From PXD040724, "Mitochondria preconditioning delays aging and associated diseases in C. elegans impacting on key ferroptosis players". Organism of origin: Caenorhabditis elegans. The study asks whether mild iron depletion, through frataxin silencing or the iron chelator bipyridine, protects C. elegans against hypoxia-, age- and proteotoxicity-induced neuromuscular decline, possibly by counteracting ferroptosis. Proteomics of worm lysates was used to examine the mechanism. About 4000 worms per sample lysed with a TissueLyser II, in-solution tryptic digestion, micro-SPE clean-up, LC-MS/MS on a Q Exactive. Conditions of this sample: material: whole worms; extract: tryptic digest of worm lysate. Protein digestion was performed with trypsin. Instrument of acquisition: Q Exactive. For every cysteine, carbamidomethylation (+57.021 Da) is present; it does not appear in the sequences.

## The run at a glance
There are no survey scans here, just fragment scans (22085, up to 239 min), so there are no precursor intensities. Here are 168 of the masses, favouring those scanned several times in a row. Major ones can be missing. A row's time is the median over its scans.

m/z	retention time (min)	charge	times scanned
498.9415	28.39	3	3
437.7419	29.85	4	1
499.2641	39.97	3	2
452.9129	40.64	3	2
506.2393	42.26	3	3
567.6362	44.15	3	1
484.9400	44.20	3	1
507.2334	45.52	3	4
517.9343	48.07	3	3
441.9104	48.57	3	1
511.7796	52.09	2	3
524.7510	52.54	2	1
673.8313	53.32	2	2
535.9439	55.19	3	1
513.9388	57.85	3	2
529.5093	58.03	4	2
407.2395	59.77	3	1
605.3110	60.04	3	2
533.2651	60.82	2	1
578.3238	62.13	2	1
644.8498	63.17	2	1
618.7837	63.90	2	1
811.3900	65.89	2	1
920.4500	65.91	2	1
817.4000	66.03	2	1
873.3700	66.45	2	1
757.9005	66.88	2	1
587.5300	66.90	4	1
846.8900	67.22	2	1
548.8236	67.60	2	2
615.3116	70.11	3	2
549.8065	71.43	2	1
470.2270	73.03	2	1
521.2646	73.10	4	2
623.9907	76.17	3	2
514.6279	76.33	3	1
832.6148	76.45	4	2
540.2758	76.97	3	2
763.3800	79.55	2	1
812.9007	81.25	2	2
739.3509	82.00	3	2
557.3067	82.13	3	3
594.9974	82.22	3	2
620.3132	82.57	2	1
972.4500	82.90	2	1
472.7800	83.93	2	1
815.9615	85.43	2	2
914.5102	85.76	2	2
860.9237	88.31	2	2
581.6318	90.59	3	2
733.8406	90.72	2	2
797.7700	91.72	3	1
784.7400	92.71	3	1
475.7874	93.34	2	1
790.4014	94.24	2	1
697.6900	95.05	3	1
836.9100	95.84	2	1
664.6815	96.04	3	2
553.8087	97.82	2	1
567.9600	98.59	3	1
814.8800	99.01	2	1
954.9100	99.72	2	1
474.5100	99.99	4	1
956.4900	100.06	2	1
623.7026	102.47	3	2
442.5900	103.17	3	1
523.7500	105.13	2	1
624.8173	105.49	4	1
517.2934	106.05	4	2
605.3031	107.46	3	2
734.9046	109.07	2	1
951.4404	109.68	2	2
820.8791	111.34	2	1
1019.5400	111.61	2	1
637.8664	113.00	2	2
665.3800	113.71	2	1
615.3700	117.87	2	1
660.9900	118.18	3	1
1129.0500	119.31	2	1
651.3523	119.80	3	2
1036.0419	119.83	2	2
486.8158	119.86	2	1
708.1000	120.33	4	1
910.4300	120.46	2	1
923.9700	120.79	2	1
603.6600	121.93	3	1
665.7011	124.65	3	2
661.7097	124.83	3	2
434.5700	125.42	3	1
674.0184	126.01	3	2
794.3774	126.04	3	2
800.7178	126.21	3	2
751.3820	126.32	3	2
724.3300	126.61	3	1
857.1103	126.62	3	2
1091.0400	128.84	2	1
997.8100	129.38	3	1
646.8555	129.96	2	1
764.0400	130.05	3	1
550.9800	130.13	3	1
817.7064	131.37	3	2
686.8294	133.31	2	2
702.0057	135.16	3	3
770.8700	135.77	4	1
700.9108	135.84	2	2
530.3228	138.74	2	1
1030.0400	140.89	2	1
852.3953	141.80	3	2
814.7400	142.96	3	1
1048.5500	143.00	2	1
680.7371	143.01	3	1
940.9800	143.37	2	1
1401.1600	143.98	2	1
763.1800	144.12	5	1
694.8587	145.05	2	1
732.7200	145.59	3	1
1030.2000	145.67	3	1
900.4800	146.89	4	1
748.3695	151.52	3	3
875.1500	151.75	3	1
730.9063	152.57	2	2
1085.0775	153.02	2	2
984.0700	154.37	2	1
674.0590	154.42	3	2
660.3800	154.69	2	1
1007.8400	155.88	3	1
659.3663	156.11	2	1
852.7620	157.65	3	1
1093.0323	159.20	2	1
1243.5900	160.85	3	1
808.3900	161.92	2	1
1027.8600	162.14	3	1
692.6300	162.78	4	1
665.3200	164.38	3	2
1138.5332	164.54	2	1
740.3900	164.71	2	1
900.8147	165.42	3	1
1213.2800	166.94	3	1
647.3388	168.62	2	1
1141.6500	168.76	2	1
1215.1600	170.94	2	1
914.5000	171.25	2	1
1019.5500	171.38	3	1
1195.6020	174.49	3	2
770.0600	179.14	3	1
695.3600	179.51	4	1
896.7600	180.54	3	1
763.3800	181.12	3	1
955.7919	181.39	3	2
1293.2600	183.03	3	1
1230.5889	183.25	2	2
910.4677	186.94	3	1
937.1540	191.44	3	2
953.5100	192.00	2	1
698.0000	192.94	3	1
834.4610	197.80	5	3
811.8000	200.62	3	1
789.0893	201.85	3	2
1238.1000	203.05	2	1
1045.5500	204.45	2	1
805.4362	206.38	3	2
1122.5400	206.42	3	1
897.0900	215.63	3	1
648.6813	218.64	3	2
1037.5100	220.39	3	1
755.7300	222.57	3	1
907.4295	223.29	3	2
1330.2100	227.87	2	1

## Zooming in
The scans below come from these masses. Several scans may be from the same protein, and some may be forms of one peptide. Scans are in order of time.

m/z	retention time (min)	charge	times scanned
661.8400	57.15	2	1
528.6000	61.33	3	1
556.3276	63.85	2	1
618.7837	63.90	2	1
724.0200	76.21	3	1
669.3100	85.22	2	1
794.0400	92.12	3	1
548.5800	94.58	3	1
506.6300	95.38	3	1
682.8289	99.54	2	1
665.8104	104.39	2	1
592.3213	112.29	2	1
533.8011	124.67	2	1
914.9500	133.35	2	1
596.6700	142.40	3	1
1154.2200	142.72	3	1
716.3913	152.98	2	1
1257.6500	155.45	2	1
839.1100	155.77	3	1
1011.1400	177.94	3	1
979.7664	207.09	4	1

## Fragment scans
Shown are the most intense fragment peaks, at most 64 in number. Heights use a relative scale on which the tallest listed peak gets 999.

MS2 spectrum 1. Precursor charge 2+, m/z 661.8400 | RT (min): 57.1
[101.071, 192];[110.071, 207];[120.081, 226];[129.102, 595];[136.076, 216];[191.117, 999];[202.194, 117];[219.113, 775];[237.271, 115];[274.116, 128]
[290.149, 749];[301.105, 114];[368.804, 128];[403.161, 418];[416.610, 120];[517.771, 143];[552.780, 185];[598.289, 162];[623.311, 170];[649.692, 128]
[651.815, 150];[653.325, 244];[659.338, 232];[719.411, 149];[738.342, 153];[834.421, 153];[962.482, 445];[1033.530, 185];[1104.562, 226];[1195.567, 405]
Call: AFAAGADIKEMAK
Posterior probability: 90%
Source protein: Probable enoyl-CoA hydratase, mitochondrial (ech-7, Q9NEZ8)
Fragment assignments:
719.411  y6
962.482  y9
1033.530  y10
1104.562  y11
552.780  y11(2+)
219.113  b2
290.149  b3
129.102  y1-H2O
191.117  a2
653.325  parent-NH3(2+)
120.081  immonium F

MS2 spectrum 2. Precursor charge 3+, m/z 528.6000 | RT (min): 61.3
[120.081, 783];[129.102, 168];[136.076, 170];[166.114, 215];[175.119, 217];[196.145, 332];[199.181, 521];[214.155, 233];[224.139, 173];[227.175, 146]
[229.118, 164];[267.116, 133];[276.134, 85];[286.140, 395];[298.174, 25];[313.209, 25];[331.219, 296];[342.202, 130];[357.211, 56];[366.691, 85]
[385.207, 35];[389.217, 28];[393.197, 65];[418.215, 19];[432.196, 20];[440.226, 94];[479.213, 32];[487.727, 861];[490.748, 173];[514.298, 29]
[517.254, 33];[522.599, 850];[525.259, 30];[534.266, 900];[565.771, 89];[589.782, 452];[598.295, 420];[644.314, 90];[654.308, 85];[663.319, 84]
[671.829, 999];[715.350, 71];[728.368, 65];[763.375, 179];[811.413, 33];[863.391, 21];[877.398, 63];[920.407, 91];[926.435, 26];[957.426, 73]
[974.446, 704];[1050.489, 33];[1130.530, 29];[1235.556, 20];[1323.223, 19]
Call: QLFQSTFATNDRR
Posterior probability: 99%
Source protein: Probable enoyl-CoA hydratase, mitochondrial (ech-7, Q9NEZ8)
Fragment assignments:
175.119  y1
331.219  y2
166.114  y2(2+)
366.691  y6(2+)
440.226  y7(2+)
490.748  y8(2+)
534.266  y9(2+)
598.295  y10(2+)
671.829  y11(2+)
728.368  y12(2+)
389.217  b3
313.209  y2-H2O
644.314  y5-NH3
715.350  y6-NH3
1050.489  y9-NH3
525.259  y9-H2O(2+)
589.782  y10-NH3(2+)
663.319  y11-NH3(2+)
224.139  b2-H2O
214.155  a2
522.599  parent-H2O(3+)
276.134  internal FQ
120.081  immonium F

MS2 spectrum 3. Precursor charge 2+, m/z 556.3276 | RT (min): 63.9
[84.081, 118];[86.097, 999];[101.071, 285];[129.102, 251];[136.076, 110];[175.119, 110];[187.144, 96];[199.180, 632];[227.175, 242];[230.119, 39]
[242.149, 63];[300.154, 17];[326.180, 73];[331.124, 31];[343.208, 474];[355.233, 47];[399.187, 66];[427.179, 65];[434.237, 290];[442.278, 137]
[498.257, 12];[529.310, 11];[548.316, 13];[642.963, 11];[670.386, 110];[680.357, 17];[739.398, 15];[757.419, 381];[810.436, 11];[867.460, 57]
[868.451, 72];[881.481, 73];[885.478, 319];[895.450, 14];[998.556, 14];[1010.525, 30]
Call: IIQSDLVPAR
Posterior probability: 99%
Source protein: glutathione transferase (gst-27, Q9NAB3)
Fragment assignments:
175.119  y1
343.208  y3
442.278  y4
757.419  y7
885.478  y8
998.556  y9
227.175  b2
355.233  b3
326.180  y3-NH3
867.460  y8-H2O
868.451  y8-NH3
434.237  y8-H2O(2+)
199.180  a2
242.149  internal IQ
331.124  internal QSD
86.097  immonium L/I
101.071  immonium Q

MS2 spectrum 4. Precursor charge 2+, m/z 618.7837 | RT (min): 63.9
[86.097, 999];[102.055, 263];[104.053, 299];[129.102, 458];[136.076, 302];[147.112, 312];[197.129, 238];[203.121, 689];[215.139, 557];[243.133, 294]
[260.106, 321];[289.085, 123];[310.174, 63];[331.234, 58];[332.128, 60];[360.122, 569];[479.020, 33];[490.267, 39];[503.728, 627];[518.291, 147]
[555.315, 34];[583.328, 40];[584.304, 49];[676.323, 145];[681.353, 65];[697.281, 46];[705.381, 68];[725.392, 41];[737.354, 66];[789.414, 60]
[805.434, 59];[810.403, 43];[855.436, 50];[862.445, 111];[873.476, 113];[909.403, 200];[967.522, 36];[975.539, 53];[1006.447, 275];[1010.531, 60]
Call: MVPGDTYYYK
Posterior probability: 90%
Source protein: Purple acid phosphatase (CELE_Y105C5B.15, Q9U309)
Fragment assignments:
147.112  y1
310.174  y2
737.354  y5
909.403  y7
1006.447  y8
503.728  y8(2+)
129.102  y1-H2O
203.121  a2
697.281  internal PGDTYY
104.053  immonium M
136.076  immonium Y

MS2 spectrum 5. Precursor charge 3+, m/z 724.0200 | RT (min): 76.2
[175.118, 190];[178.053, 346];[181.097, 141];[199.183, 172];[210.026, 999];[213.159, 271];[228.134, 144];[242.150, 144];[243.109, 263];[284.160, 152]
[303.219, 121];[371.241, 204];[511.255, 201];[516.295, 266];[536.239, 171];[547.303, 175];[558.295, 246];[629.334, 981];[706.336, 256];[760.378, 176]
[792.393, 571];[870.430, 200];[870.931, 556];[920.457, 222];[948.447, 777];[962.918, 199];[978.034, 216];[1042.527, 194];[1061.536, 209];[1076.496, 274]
Call: RSLNSAYQTSLNQGLEMEK at M+1
Posterior probability: 95%
Source protein: Probable enoyl-CoA hydratase, mitochondrial (ech-7, Q9NEZ8)
Fragment assignments:
536.239  y4
706.336  y6
948.447  y8
1061.536  y9
558.295  b5
629.334  b6
792.393  b7
920.457  b8
511.255  b9(2+)
228.134  internal LN
243.109  internal NQ

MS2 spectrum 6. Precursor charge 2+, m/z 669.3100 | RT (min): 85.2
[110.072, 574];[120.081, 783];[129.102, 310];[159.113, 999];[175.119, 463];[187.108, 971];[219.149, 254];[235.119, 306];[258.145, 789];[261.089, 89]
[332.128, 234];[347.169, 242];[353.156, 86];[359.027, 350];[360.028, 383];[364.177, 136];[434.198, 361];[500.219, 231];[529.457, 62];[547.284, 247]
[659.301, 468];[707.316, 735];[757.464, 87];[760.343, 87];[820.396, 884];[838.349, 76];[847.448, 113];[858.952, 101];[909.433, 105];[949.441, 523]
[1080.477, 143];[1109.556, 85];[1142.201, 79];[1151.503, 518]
Call: SVAMEICLSGDR
Posterior probability: 99%
Source protein: Probable enoyl-CoA hydratase, mitochondrial (ech-7, Q9NEZ8)
Fragment assignments:
175.119  y1
347.169  y3
434.198  y4
547.284  y5
707.316  y6
820.396  y7
949.441  y8
1080.477  y9
187.108  b2
258.145  b3
500.219  b5-H2O
159.113  a2
261.089  internal ME
332.128  internal AME

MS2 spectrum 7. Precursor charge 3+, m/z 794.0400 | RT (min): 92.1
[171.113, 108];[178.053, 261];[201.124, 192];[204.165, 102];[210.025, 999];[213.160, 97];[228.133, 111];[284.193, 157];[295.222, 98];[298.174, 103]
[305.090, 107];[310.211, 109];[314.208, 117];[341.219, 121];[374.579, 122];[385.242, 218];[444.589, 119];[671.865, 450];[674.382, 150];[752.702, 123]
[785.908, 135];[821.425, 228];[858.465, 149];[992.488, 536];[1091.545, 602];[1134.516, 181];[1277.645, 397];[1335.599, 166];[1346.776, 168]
Call: LSGCEEGQELWVETETAEGKK
Posterior probability: 60%
Source protein: WW domain-containing protein (tcer-1, Q95PX7), if the peptide is right
Fragment assignments:
992.488  y9
1091.545  y10
1277.645  y11
201.124  b2
305.090  internal SGC

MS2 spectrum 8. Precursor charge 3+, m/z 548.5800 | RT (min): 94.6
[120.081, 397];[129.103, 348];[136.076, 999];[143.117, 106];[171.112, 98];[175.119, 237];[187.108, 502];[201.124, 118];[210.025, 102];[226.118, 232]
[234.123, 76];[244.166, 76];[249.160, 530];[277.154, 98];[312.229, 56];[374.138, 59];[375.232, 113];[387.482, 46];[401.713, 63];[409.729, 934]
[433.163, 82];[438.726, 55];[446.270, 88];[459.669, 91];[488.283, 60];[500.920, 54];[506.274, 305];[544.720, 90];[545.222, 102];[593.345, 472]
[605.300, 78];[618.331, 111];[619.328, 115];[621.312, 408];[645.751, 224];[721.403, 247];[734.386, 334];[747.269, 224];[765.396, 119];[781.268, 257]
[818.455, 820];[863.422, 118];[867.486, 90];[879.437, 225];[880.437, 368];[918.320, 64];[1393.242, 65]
Call: DKGGCNDYLDMLSR
Posterior probability: 90%
Source protein: Purple acid phosphatase (CELE_Y105C5B.15, Q9U309)
Fragment assignments:
175.119  y1
375.232  y3
506.274  y4
734.386  y6
747.269  b7
374.138  b7(2+)
879.437  y7-H2O
226.118  b2-H2O
136.076  immonium Y

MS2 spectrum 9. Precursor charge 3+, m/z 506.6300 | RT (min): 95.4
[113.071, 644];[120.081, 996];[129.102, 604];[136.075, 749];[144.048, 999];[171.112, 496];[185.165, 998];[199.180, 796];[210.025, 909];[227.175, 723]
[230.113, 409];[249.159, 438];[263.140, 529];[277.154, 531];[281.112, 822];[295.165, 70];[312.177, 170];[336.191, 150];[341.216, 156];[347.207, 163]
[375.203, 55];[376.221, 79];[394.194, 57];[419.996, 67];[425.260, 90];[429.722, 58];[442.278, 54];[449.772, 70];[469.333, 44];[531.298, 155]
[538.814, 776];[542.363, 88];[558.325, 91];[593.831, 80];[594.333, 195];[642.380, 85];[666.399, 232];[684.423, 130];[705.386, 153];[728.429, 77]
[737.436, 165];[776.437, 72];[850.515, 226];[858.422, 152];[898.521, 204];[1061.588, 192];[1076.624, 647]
Call: IVTQPELAQLIHR
Posterior probability: 99%
Source protein: WW domain-containing protein (tcer-1, Q95PX7)
Fragment assignments:
312.177  y2
425.260  y3
666.399  y5
737.436  y6
850.515  y7
1076.624  y9
538.814  y9(2+)
593.831  y10-H2O(2+)
594.333  y10-NH3(2+)
185.165  a2

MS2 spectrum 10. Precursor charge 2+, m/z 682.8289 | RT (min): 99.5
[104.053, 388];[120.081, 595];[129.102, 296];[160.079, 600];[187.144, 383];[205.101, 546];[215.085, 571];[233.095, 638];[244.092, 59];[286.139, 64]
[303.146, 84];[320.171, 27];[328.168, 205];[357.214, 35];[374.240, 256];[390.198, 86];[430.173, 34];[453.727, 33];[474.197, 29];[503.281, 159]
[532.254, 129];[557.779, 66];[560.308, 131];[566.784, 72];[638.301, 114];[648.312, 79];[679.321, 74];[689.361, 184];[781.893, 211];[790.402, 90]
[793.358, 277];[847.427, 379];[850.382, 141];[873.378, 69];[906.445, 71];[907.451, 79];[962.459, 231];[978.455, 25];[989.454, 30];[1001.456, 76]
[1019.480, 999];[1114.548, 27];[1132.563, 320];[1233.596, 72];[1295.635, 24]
Call: MTIGDGTWENLK
Posterior probability: 99%
Source protein: glutathione transferase (gst-27, Q9NAB3)
Fragment assignments:
374.240  y3
503.281  y4
689.361  y5
790.402  y6
847.427  y7
962.459  y8
1019.480  y9
1132.563  y10
566.784  y10(2+)
233.095  b2
129.102  y1-H2O
357.214  y3-NH3
1114.548  y10-H2O
557.779  y10-H2O(2+)
215.085  b2-H2O
328.168  b3-H2O
205.101  a2
244.092  internal EN
286.139  internal IGD
430.173  internal WEN
474.197  internal GTWE
104.053  immonium M

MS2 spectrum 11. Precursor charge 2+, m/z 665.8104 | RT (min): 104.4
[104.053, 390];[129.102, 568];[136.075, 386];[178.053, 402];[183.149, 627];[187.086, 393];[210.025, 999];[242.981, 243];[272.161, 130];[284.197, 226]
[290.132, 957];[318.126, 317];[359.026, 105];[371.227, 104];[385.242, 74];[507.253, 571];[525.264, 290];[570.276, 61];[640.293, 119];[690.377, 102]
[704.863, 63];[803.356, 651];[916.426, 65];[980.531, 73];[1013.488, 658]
Call: MWPIYDGTGYK
Posterior probability: 99%
Source protein: Purple acid phosphatase (CELE_Y105C5B.15, Q9U309)
Fragment assignments:
525.264  y5
640.293  y6
803.356  y7
916.426  y8
1013.488  y9
507.253  y9(2+)
318.126  b2
129.102  y1-H2O
290.132  a2
104.053  immonium M
136.075  immonium Y

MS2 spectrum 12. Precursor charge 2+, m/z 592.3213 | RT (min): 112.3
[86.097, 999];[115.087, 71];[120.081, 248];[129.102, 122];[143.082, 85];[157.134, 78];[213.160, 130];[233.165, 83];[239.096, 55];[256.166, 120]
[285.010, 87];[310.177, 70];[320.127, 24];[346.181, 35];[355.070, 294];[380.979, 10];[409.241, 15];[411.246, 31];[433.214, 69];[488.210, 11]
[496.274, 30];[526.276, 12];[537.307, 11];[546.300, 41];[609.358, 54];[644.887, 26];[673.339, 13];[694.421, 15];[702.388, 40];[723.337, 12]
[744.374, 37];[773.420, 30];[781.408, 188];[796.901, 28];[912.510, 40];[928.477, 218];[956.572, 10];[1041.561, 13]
Call: AAIFGDLSVYK
Posterior probability: 99%
Source protein: Purple acid phosphatase (CELE_Y105C5B.15, Q9U309)
Fragment assignments:
310.177  y2
409.241  y3
496.274  y4
609.358  y5
781.408  y7
928.477  y8
1041.561  y9
143.082  b2
256.166  b3
129.102  y1-H2O
115.087  a2
86.097  immonium L/I
120.081  immonium F

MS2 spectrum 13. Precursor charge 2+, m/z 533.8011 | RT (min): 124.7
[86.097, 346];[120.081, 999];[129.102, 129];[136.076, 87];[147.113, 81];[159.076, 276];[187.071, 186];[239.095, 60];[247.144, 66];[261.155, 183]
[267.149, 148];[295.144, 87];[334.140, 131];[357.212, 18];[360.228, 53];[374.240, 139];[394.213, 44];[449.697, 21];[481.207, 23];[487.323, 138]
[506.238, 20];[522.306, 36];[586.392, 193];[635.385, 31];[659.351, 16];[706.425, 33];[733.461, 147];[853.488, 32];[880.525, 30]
Call: DAFFVIINK
Posterior probability: 99%
Source protein: glutathione transferase (gst-27, Q9NAB3)
Fragment assignments:
147.113  y1
261.155  y2
374.240  y3
487.323  y4
586.392  y5
733.461  y6
880.525  y7
187.071  b2
334.140  b3
481.207  b4
129.102  y1-H2O
357.212  y3-NH3
159.076  a2
247.144  internal FV
267.149  internal FF-CO
295.144  internal FF
360.228  internal FVI
394.213  internal FFV
86.097  immonium L/I
120.081  immonium F
Looks chimeric with: LTFAIAYLR (2+, m/z 534.32): y4 522.306, y5 635.385, y6 706.425, y7 853.488

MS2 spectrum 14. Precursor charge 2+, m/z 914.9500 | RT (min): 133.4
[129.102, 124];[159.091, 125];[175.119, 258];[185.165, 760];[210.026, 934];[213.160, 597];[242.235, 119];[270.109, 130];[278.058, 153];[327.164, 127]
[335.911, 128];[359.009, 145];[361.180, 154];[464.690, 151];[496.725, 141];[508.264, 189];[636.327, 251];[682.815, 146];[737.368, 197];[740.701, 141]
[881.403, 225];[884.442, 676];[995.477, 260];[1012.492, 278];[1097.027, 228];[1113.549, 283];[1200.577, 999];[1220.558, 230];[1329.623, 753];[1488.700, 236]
Call: VLESAESTQFTQWFR
Posterior probability: 99%
Source protein: Gelsolin-like protein 1 (gsnl-1, Q21253)
Fragment assignments:
175.119  y1
508.264  y3
636.327  y4
737.368  y5
884.442  y6
1012.492  y7
1113.549  y8
1200.577  y9
1329.623  y10
213.160  b2
995.477  y7-NH3
185.165  a2
159.091  immonium W

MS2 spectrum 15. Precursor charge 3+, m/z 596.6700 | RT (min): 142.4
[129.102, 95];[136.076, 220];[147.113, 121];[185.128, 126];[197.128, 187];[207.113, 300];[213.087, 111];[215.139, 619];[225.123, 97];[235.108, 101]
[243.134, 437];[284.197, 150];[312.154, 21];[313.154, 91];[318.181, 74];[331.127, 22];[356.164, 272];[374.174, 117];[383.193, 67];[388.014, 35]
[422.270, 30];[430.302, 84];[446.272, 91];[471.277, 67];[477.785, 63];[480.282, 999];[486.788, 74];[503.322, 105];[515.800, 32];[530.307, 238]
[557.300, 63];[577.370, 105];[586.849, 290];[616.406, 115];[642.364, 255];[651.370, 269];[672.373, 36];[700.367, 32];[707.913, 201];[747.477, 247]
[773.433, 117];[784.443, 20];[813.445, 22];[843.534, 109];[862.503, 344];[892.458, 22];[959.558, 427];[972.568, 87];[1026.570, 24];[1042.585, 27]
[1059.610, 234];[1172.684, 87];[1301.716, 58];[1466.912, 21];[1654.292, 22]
Call: ELMLELSENLLKVEK
Posterior probability: 90%
Source protein: Probable enoyl-CoA hydratase, mitochondrial (ech-7, Q9NEZ8)
Fragment assignments:
147.113  y1
503.322  y4
616.406  y5
843.534  y7
422.270  y7(2+)
972.568  y8
486.788  y8(2+)
1059.610  y9
530.307  y9(2+)
1172.684  y10
586.849  y10(2+)
1301.716  y11
651.370  y11(2+)
707.913  y12(2+)
773.433  y13(2+)
243.134  b2
374.174  b3
129.102  y1-H2O
477.785  y8-H2O(2+)
1042.585  y9-NH3
642.364  y11-H2O(2+)
225.123  b2-H2O
356.164  b3-H2O
215.139  a2
331.127  internal SEN
Looks chimeric with: YAPDGLFGLLK (2+, m/z 597.33): b2 235.108, y4 430.302, y5 577.370, y7 747.477, y8 862.503, y9 959.558

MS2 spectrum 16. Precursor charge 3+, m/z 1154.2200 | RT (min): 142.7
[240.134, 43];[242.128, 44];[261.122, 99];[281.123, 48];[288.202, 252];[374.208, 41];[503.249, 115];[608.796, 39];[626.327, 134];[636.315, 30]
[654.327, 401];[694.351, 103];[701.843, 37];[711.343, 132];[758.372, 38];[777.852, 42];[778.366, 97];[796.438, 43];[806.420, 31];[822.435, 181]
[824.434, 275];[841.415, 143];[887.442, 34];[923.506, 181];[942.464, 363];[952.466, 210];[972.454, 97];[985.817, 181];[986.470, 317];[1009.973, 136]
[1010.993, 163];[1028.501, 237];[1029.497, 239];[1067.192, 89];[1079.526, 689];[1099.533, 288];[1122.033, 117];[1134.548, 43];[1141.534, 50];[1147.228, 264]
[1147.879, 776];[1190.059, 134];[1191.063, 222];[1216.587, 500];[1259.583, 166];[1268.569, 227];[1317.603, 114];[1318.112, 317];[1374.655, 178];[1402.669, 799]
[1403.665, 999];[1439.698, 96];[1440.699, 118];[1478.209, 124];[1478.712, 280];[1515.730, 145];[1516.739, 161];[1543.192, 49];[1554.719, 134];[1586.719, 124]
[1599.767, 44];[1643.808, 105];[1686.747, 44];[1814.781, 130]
Call: no peptide assigned

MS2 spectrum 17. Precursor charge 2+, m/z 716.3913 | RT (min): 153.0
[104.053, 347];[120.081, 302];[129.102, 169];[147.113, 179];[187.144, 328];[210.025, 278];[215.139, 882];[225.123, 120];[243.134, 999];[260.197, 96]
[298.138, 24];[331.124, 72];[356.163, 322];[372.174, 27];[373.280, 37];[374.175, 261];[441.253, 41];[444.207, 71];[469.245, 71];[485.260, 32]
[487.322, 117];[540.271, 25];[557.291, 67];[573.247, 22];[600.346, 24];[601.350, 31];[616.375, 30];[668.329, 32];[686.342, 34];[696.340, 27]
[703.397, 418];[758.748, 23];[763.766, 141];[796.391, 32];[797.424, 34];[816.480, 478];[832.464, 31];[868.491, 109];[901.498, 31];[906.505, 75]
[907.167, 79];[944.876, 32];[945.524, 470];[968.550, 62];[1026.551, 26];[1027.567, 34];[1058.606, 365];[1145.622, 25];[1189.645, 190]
Relative to scan 15, this peptide measures about 356.22 Da lighter. The peaks in common include scan 15's b2, b3 and y1. Shifted by that mass: scan 15's y7 to 487.322 (y4 here), y9 to 703.397 (y6 here), y10 to 816.480 (y7 here).
Call: ELMLELSENLLK
Posterior probability: 99%
Source protein: Probable enoyl-CoA hydratase, mitochondrial (ech-7, Q9NEZ8)
Fragment assignments:
147.113  y1
260.197  y2
373.280  y3
487.322  y4
703.397  y6
816.480  y7
945.524  y8
1058.606  y9
1189.645  y10
243.134  b2
374.175  b3
129.102  y1-H2O
225.123  b2-H2O
356.163  b3-H2O
469.245  b4-H2O
215.139  a2
331.124  internal SEN
444.207  internal LSEN
104.053  immonium M

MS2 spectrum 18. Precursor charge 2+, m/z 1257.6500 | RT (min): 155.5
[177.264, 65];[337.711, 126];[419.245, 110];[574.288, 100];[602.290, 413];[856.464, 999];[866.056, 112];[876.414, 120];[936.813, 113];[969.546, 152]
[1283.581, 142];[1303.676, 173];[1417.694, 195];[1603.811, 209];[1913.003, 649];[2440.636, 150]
Call: TPFGQAPVLSVDGFEIPQSAAINR
Posterior probability: 60%
Source protein: glutathione transferase (gst-27, Q9NAB3), if the peptide is right
Fragment assignments:
856.464  y8
969.546  y9
1417.694  y13
1603.811  y15
1913.003  y18
602.290  b6

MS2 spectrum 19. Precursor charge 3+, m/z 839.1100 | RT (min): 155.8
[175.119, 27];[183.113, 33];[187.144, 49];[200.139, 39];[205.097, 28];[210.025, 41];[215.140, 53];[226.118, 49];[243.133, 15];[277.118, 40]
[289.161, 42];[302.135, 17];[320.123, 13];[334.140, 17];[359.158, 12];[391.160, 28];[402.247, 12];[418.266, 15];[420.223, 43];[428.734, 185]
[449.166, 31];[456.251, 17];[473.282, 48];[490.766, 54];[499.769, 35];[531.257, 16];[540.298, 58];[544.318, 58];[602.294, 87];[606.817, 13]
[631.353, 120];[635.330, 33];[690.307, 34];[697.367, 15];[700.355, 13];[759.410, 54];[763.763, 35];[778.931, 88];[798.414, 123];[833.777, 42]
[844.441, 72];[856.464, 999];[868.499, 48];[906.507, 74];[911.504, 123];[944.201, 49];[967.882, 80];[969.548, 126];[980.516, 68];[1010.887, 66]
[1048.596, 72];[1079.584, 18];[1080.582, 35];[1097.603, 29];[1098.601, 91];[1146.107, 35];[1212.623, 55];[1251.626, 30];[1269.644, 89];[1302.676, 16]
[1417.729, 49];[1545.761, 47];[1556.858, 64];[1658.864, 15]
Call: TPFGQAPVLSVDGFEIPQSAAINR at M+1
Posterior probability: 98%
Source protein: glutathione transferase (gst-27, Q9NAB3)
Fragment assignments:
175.119  y1
289.161  y2
402.247  y3
473.282  y4
544.318  y5
631.353  y6
759.410  y7
856.464  y8
428.734  y8(2+)
969.548  y9
1098.601  y10
1302.676  y12
1417.729  y13
531.257  b5
602.294  b6
798.414  b8
911.504  b9
1097.603  b11
1212.623  b12
1269.644  b13
1545.761  b15
1658.864  b16
456.251  y4-NH3
420.223  y8-NH3(2+)
700.355  y13-H2O(2+)
980.516  b10-H2O
1079.584  b11-H2O
1080.582  b11-NH3
1251.626  b13-H2O
205.097  internal FG
215.140  internal EI-CO
226.118  internal PQ
243.133  internal EI
277.118  internal FE
302.135  internal SVD
320.123  internal DGF
334.140  internal GFE
359.158  internal SVDG
449.166  internal DGFE

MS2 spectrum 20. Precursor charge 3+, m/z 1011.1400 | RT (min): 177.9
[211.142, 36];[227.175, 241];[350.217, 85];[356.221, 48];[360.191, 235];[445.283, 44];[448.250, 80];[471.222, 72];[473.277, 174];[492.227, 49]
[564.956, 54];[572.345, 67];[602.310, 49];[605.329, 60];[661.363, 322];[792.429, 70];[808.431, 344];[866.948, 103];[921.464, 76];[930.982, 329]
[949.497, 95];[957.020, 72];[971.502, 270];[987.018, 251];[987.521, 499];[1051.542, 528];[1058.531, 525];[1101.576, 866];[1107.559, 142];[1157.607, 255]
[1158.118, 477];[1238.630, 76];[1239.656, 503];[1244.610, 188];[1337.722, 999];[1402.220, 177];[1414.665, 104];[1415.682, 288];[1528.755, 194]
Call: VHILDDVEWDNDSTFWSYFGGVSSVR at M+1
Posterior probability: 80%
Also possible: VHILDDVEWDN(deam)DSTFWSYFGGVSSVR [5%]
Source protein: Gelsolin-like protein 1 (gsnl-1, Q21253)
Fragment assignments (best match):
448.250  y4
661.363  y7
808.431  y8
971.502  y9
1058.531  y10
1244.610  y11
350.217  b3
792.429  b7
921.464  b8
1107.559  b9
445.283  b4-H2O

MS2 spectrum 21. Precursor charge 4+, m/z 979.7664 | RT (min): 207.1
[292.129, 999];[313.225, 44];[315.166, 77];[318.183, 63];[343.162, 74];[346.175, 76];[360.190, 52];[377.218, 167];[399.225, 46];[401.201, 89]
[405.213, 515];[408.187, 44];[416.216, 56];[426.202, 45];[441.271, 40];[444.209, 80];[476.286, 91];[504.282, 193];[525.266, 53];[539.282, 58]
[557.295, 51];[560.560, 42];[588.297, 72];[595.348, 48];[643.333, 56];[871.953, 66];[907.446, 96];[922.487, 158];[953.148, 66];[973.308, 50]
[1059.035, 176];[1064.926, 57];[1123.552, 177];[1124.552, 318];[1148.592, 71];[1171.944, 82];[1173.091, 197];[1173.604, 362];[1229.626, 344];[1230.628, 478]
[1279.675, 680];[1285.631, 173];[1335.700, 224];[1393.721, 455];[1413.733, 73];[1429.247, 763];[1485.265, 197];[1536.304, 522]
Call: SGFLVGDGLTIADIVIVECITTLDKHQLFTASEQPK
Posterior probability: 90%
Source protein: glutathione transferase (gst-27, Q9NAB3)
Fragment assignments:
588.297  y5
907.446  y8
1148.592  y10
1285.631  y11
643.333  y11(2+)
1413.733  y12
871.953  y15(2+)
922.487  y16(2+)
1059.035  y18(2+)
1123.552  y19(2+)
1173.091  y20(2+)
1229.626  y21(2+)
1335.700  y23(2+)
1485.265  y26(2+)
292.129  b3
405.213  b4
504.282  b5
377.218  a4
476.286  a5
343.162  internal GDGL
399.225  internal ADIV
401.201  internal TIAD
441.271  internal DIVI

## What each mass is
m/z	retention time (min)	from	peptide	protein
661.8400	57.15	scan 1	AFAAGADIKEMAK	ech-7
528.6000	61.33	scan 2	QLFQSTFATNDRR	ech-7
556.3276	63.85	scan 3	IIQSDLVPAR	gst-27
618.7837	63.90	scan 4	MVPGDTYYYK	Purple acid phosphatase (Q9U309)
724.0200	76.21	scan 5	RSLNSAYQTSLNQGLEMEK at M+1	ech-7
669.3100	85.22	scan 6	SVAMEICLSGDR	ech-7
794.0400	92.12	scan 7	LSGCEEGQELWVETETAEGKK (uncertain)	tcer-1, if the peptide is right
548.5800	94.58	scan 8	DKGGCNDYLDMLSR	Purple acid phosphatase (Q9U309)
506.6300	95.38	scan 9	IVTQPELAQLIHR	tcer-1
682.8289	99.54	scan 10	MTIGDGTWENLK	gst-27
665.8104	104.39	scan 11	MWPIYDGTGYK	Purple acid phosphatase (Q9U309)
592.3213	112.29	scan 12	AAIFGDLSVYK	Purple acid phosphatase (Q9U309)
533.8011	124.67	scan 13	DAFFVIINK	gst-27
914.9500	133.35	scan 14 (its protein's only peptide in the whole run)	VLESAESTQFTQWFR	gsnl-1 (rests on one peptide)
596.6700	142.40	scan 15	ELMLELSENLLKVEK	ech-7
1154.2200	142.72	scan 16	unlabelled	-
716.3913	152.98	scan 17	ELMLELSENLLK	ech-7
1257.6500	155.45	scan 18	TPFGQAPVLSVDGFEIPQSAAINR (uncertain)	gst-27, if the peptide is right
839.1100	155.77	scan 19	TPFGQAPVLSVDGFEIPQSAAINR at M+1	gst-27
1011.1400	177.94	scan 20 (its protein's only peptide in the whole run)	VHILDDVEWDNDSTFWSYFGGVSSVR at M+1 (uncertain)	gsnl-1 (rests on one peptide)
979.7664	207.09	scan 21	SGFLVGDGLTIADIVIVECITTLDKHQLFTASEQPK	gst-27

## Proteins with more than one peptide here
- Scans 1, 2, 5, 6, 15 and 17: 6 peptides of Probable enoyl-CoA hydratase, mitochondrial (ech-7, Q9NEZ8). These scans cover residues 30-44, 59-71, 152-163 and 208-239 of its 256 residues.
- Scans 3, 10, 13, 19 and 21: 5 peptides of glutathione transferase (gst-27, Q9NAB3). These scans cover residues 34-45, 48-71, 123-141 and 148-183 of its 209 residues. Scan 18 may belong here too.
- Scans 4, 8, 11 and 12: 4 peptides of Purple acid phosphatase (CELE_Y105C5B.15, Q9U309). These scans cover residues 93-102, 126-136, 282-295 and 327-337 of its 417 residues.
- Scans 14 and 20: 2 peptides of Gelsolin-like protein 1 (gsnl-1, Q21253). These scans cover residues 206-231 and 332-346 of its 475 residues.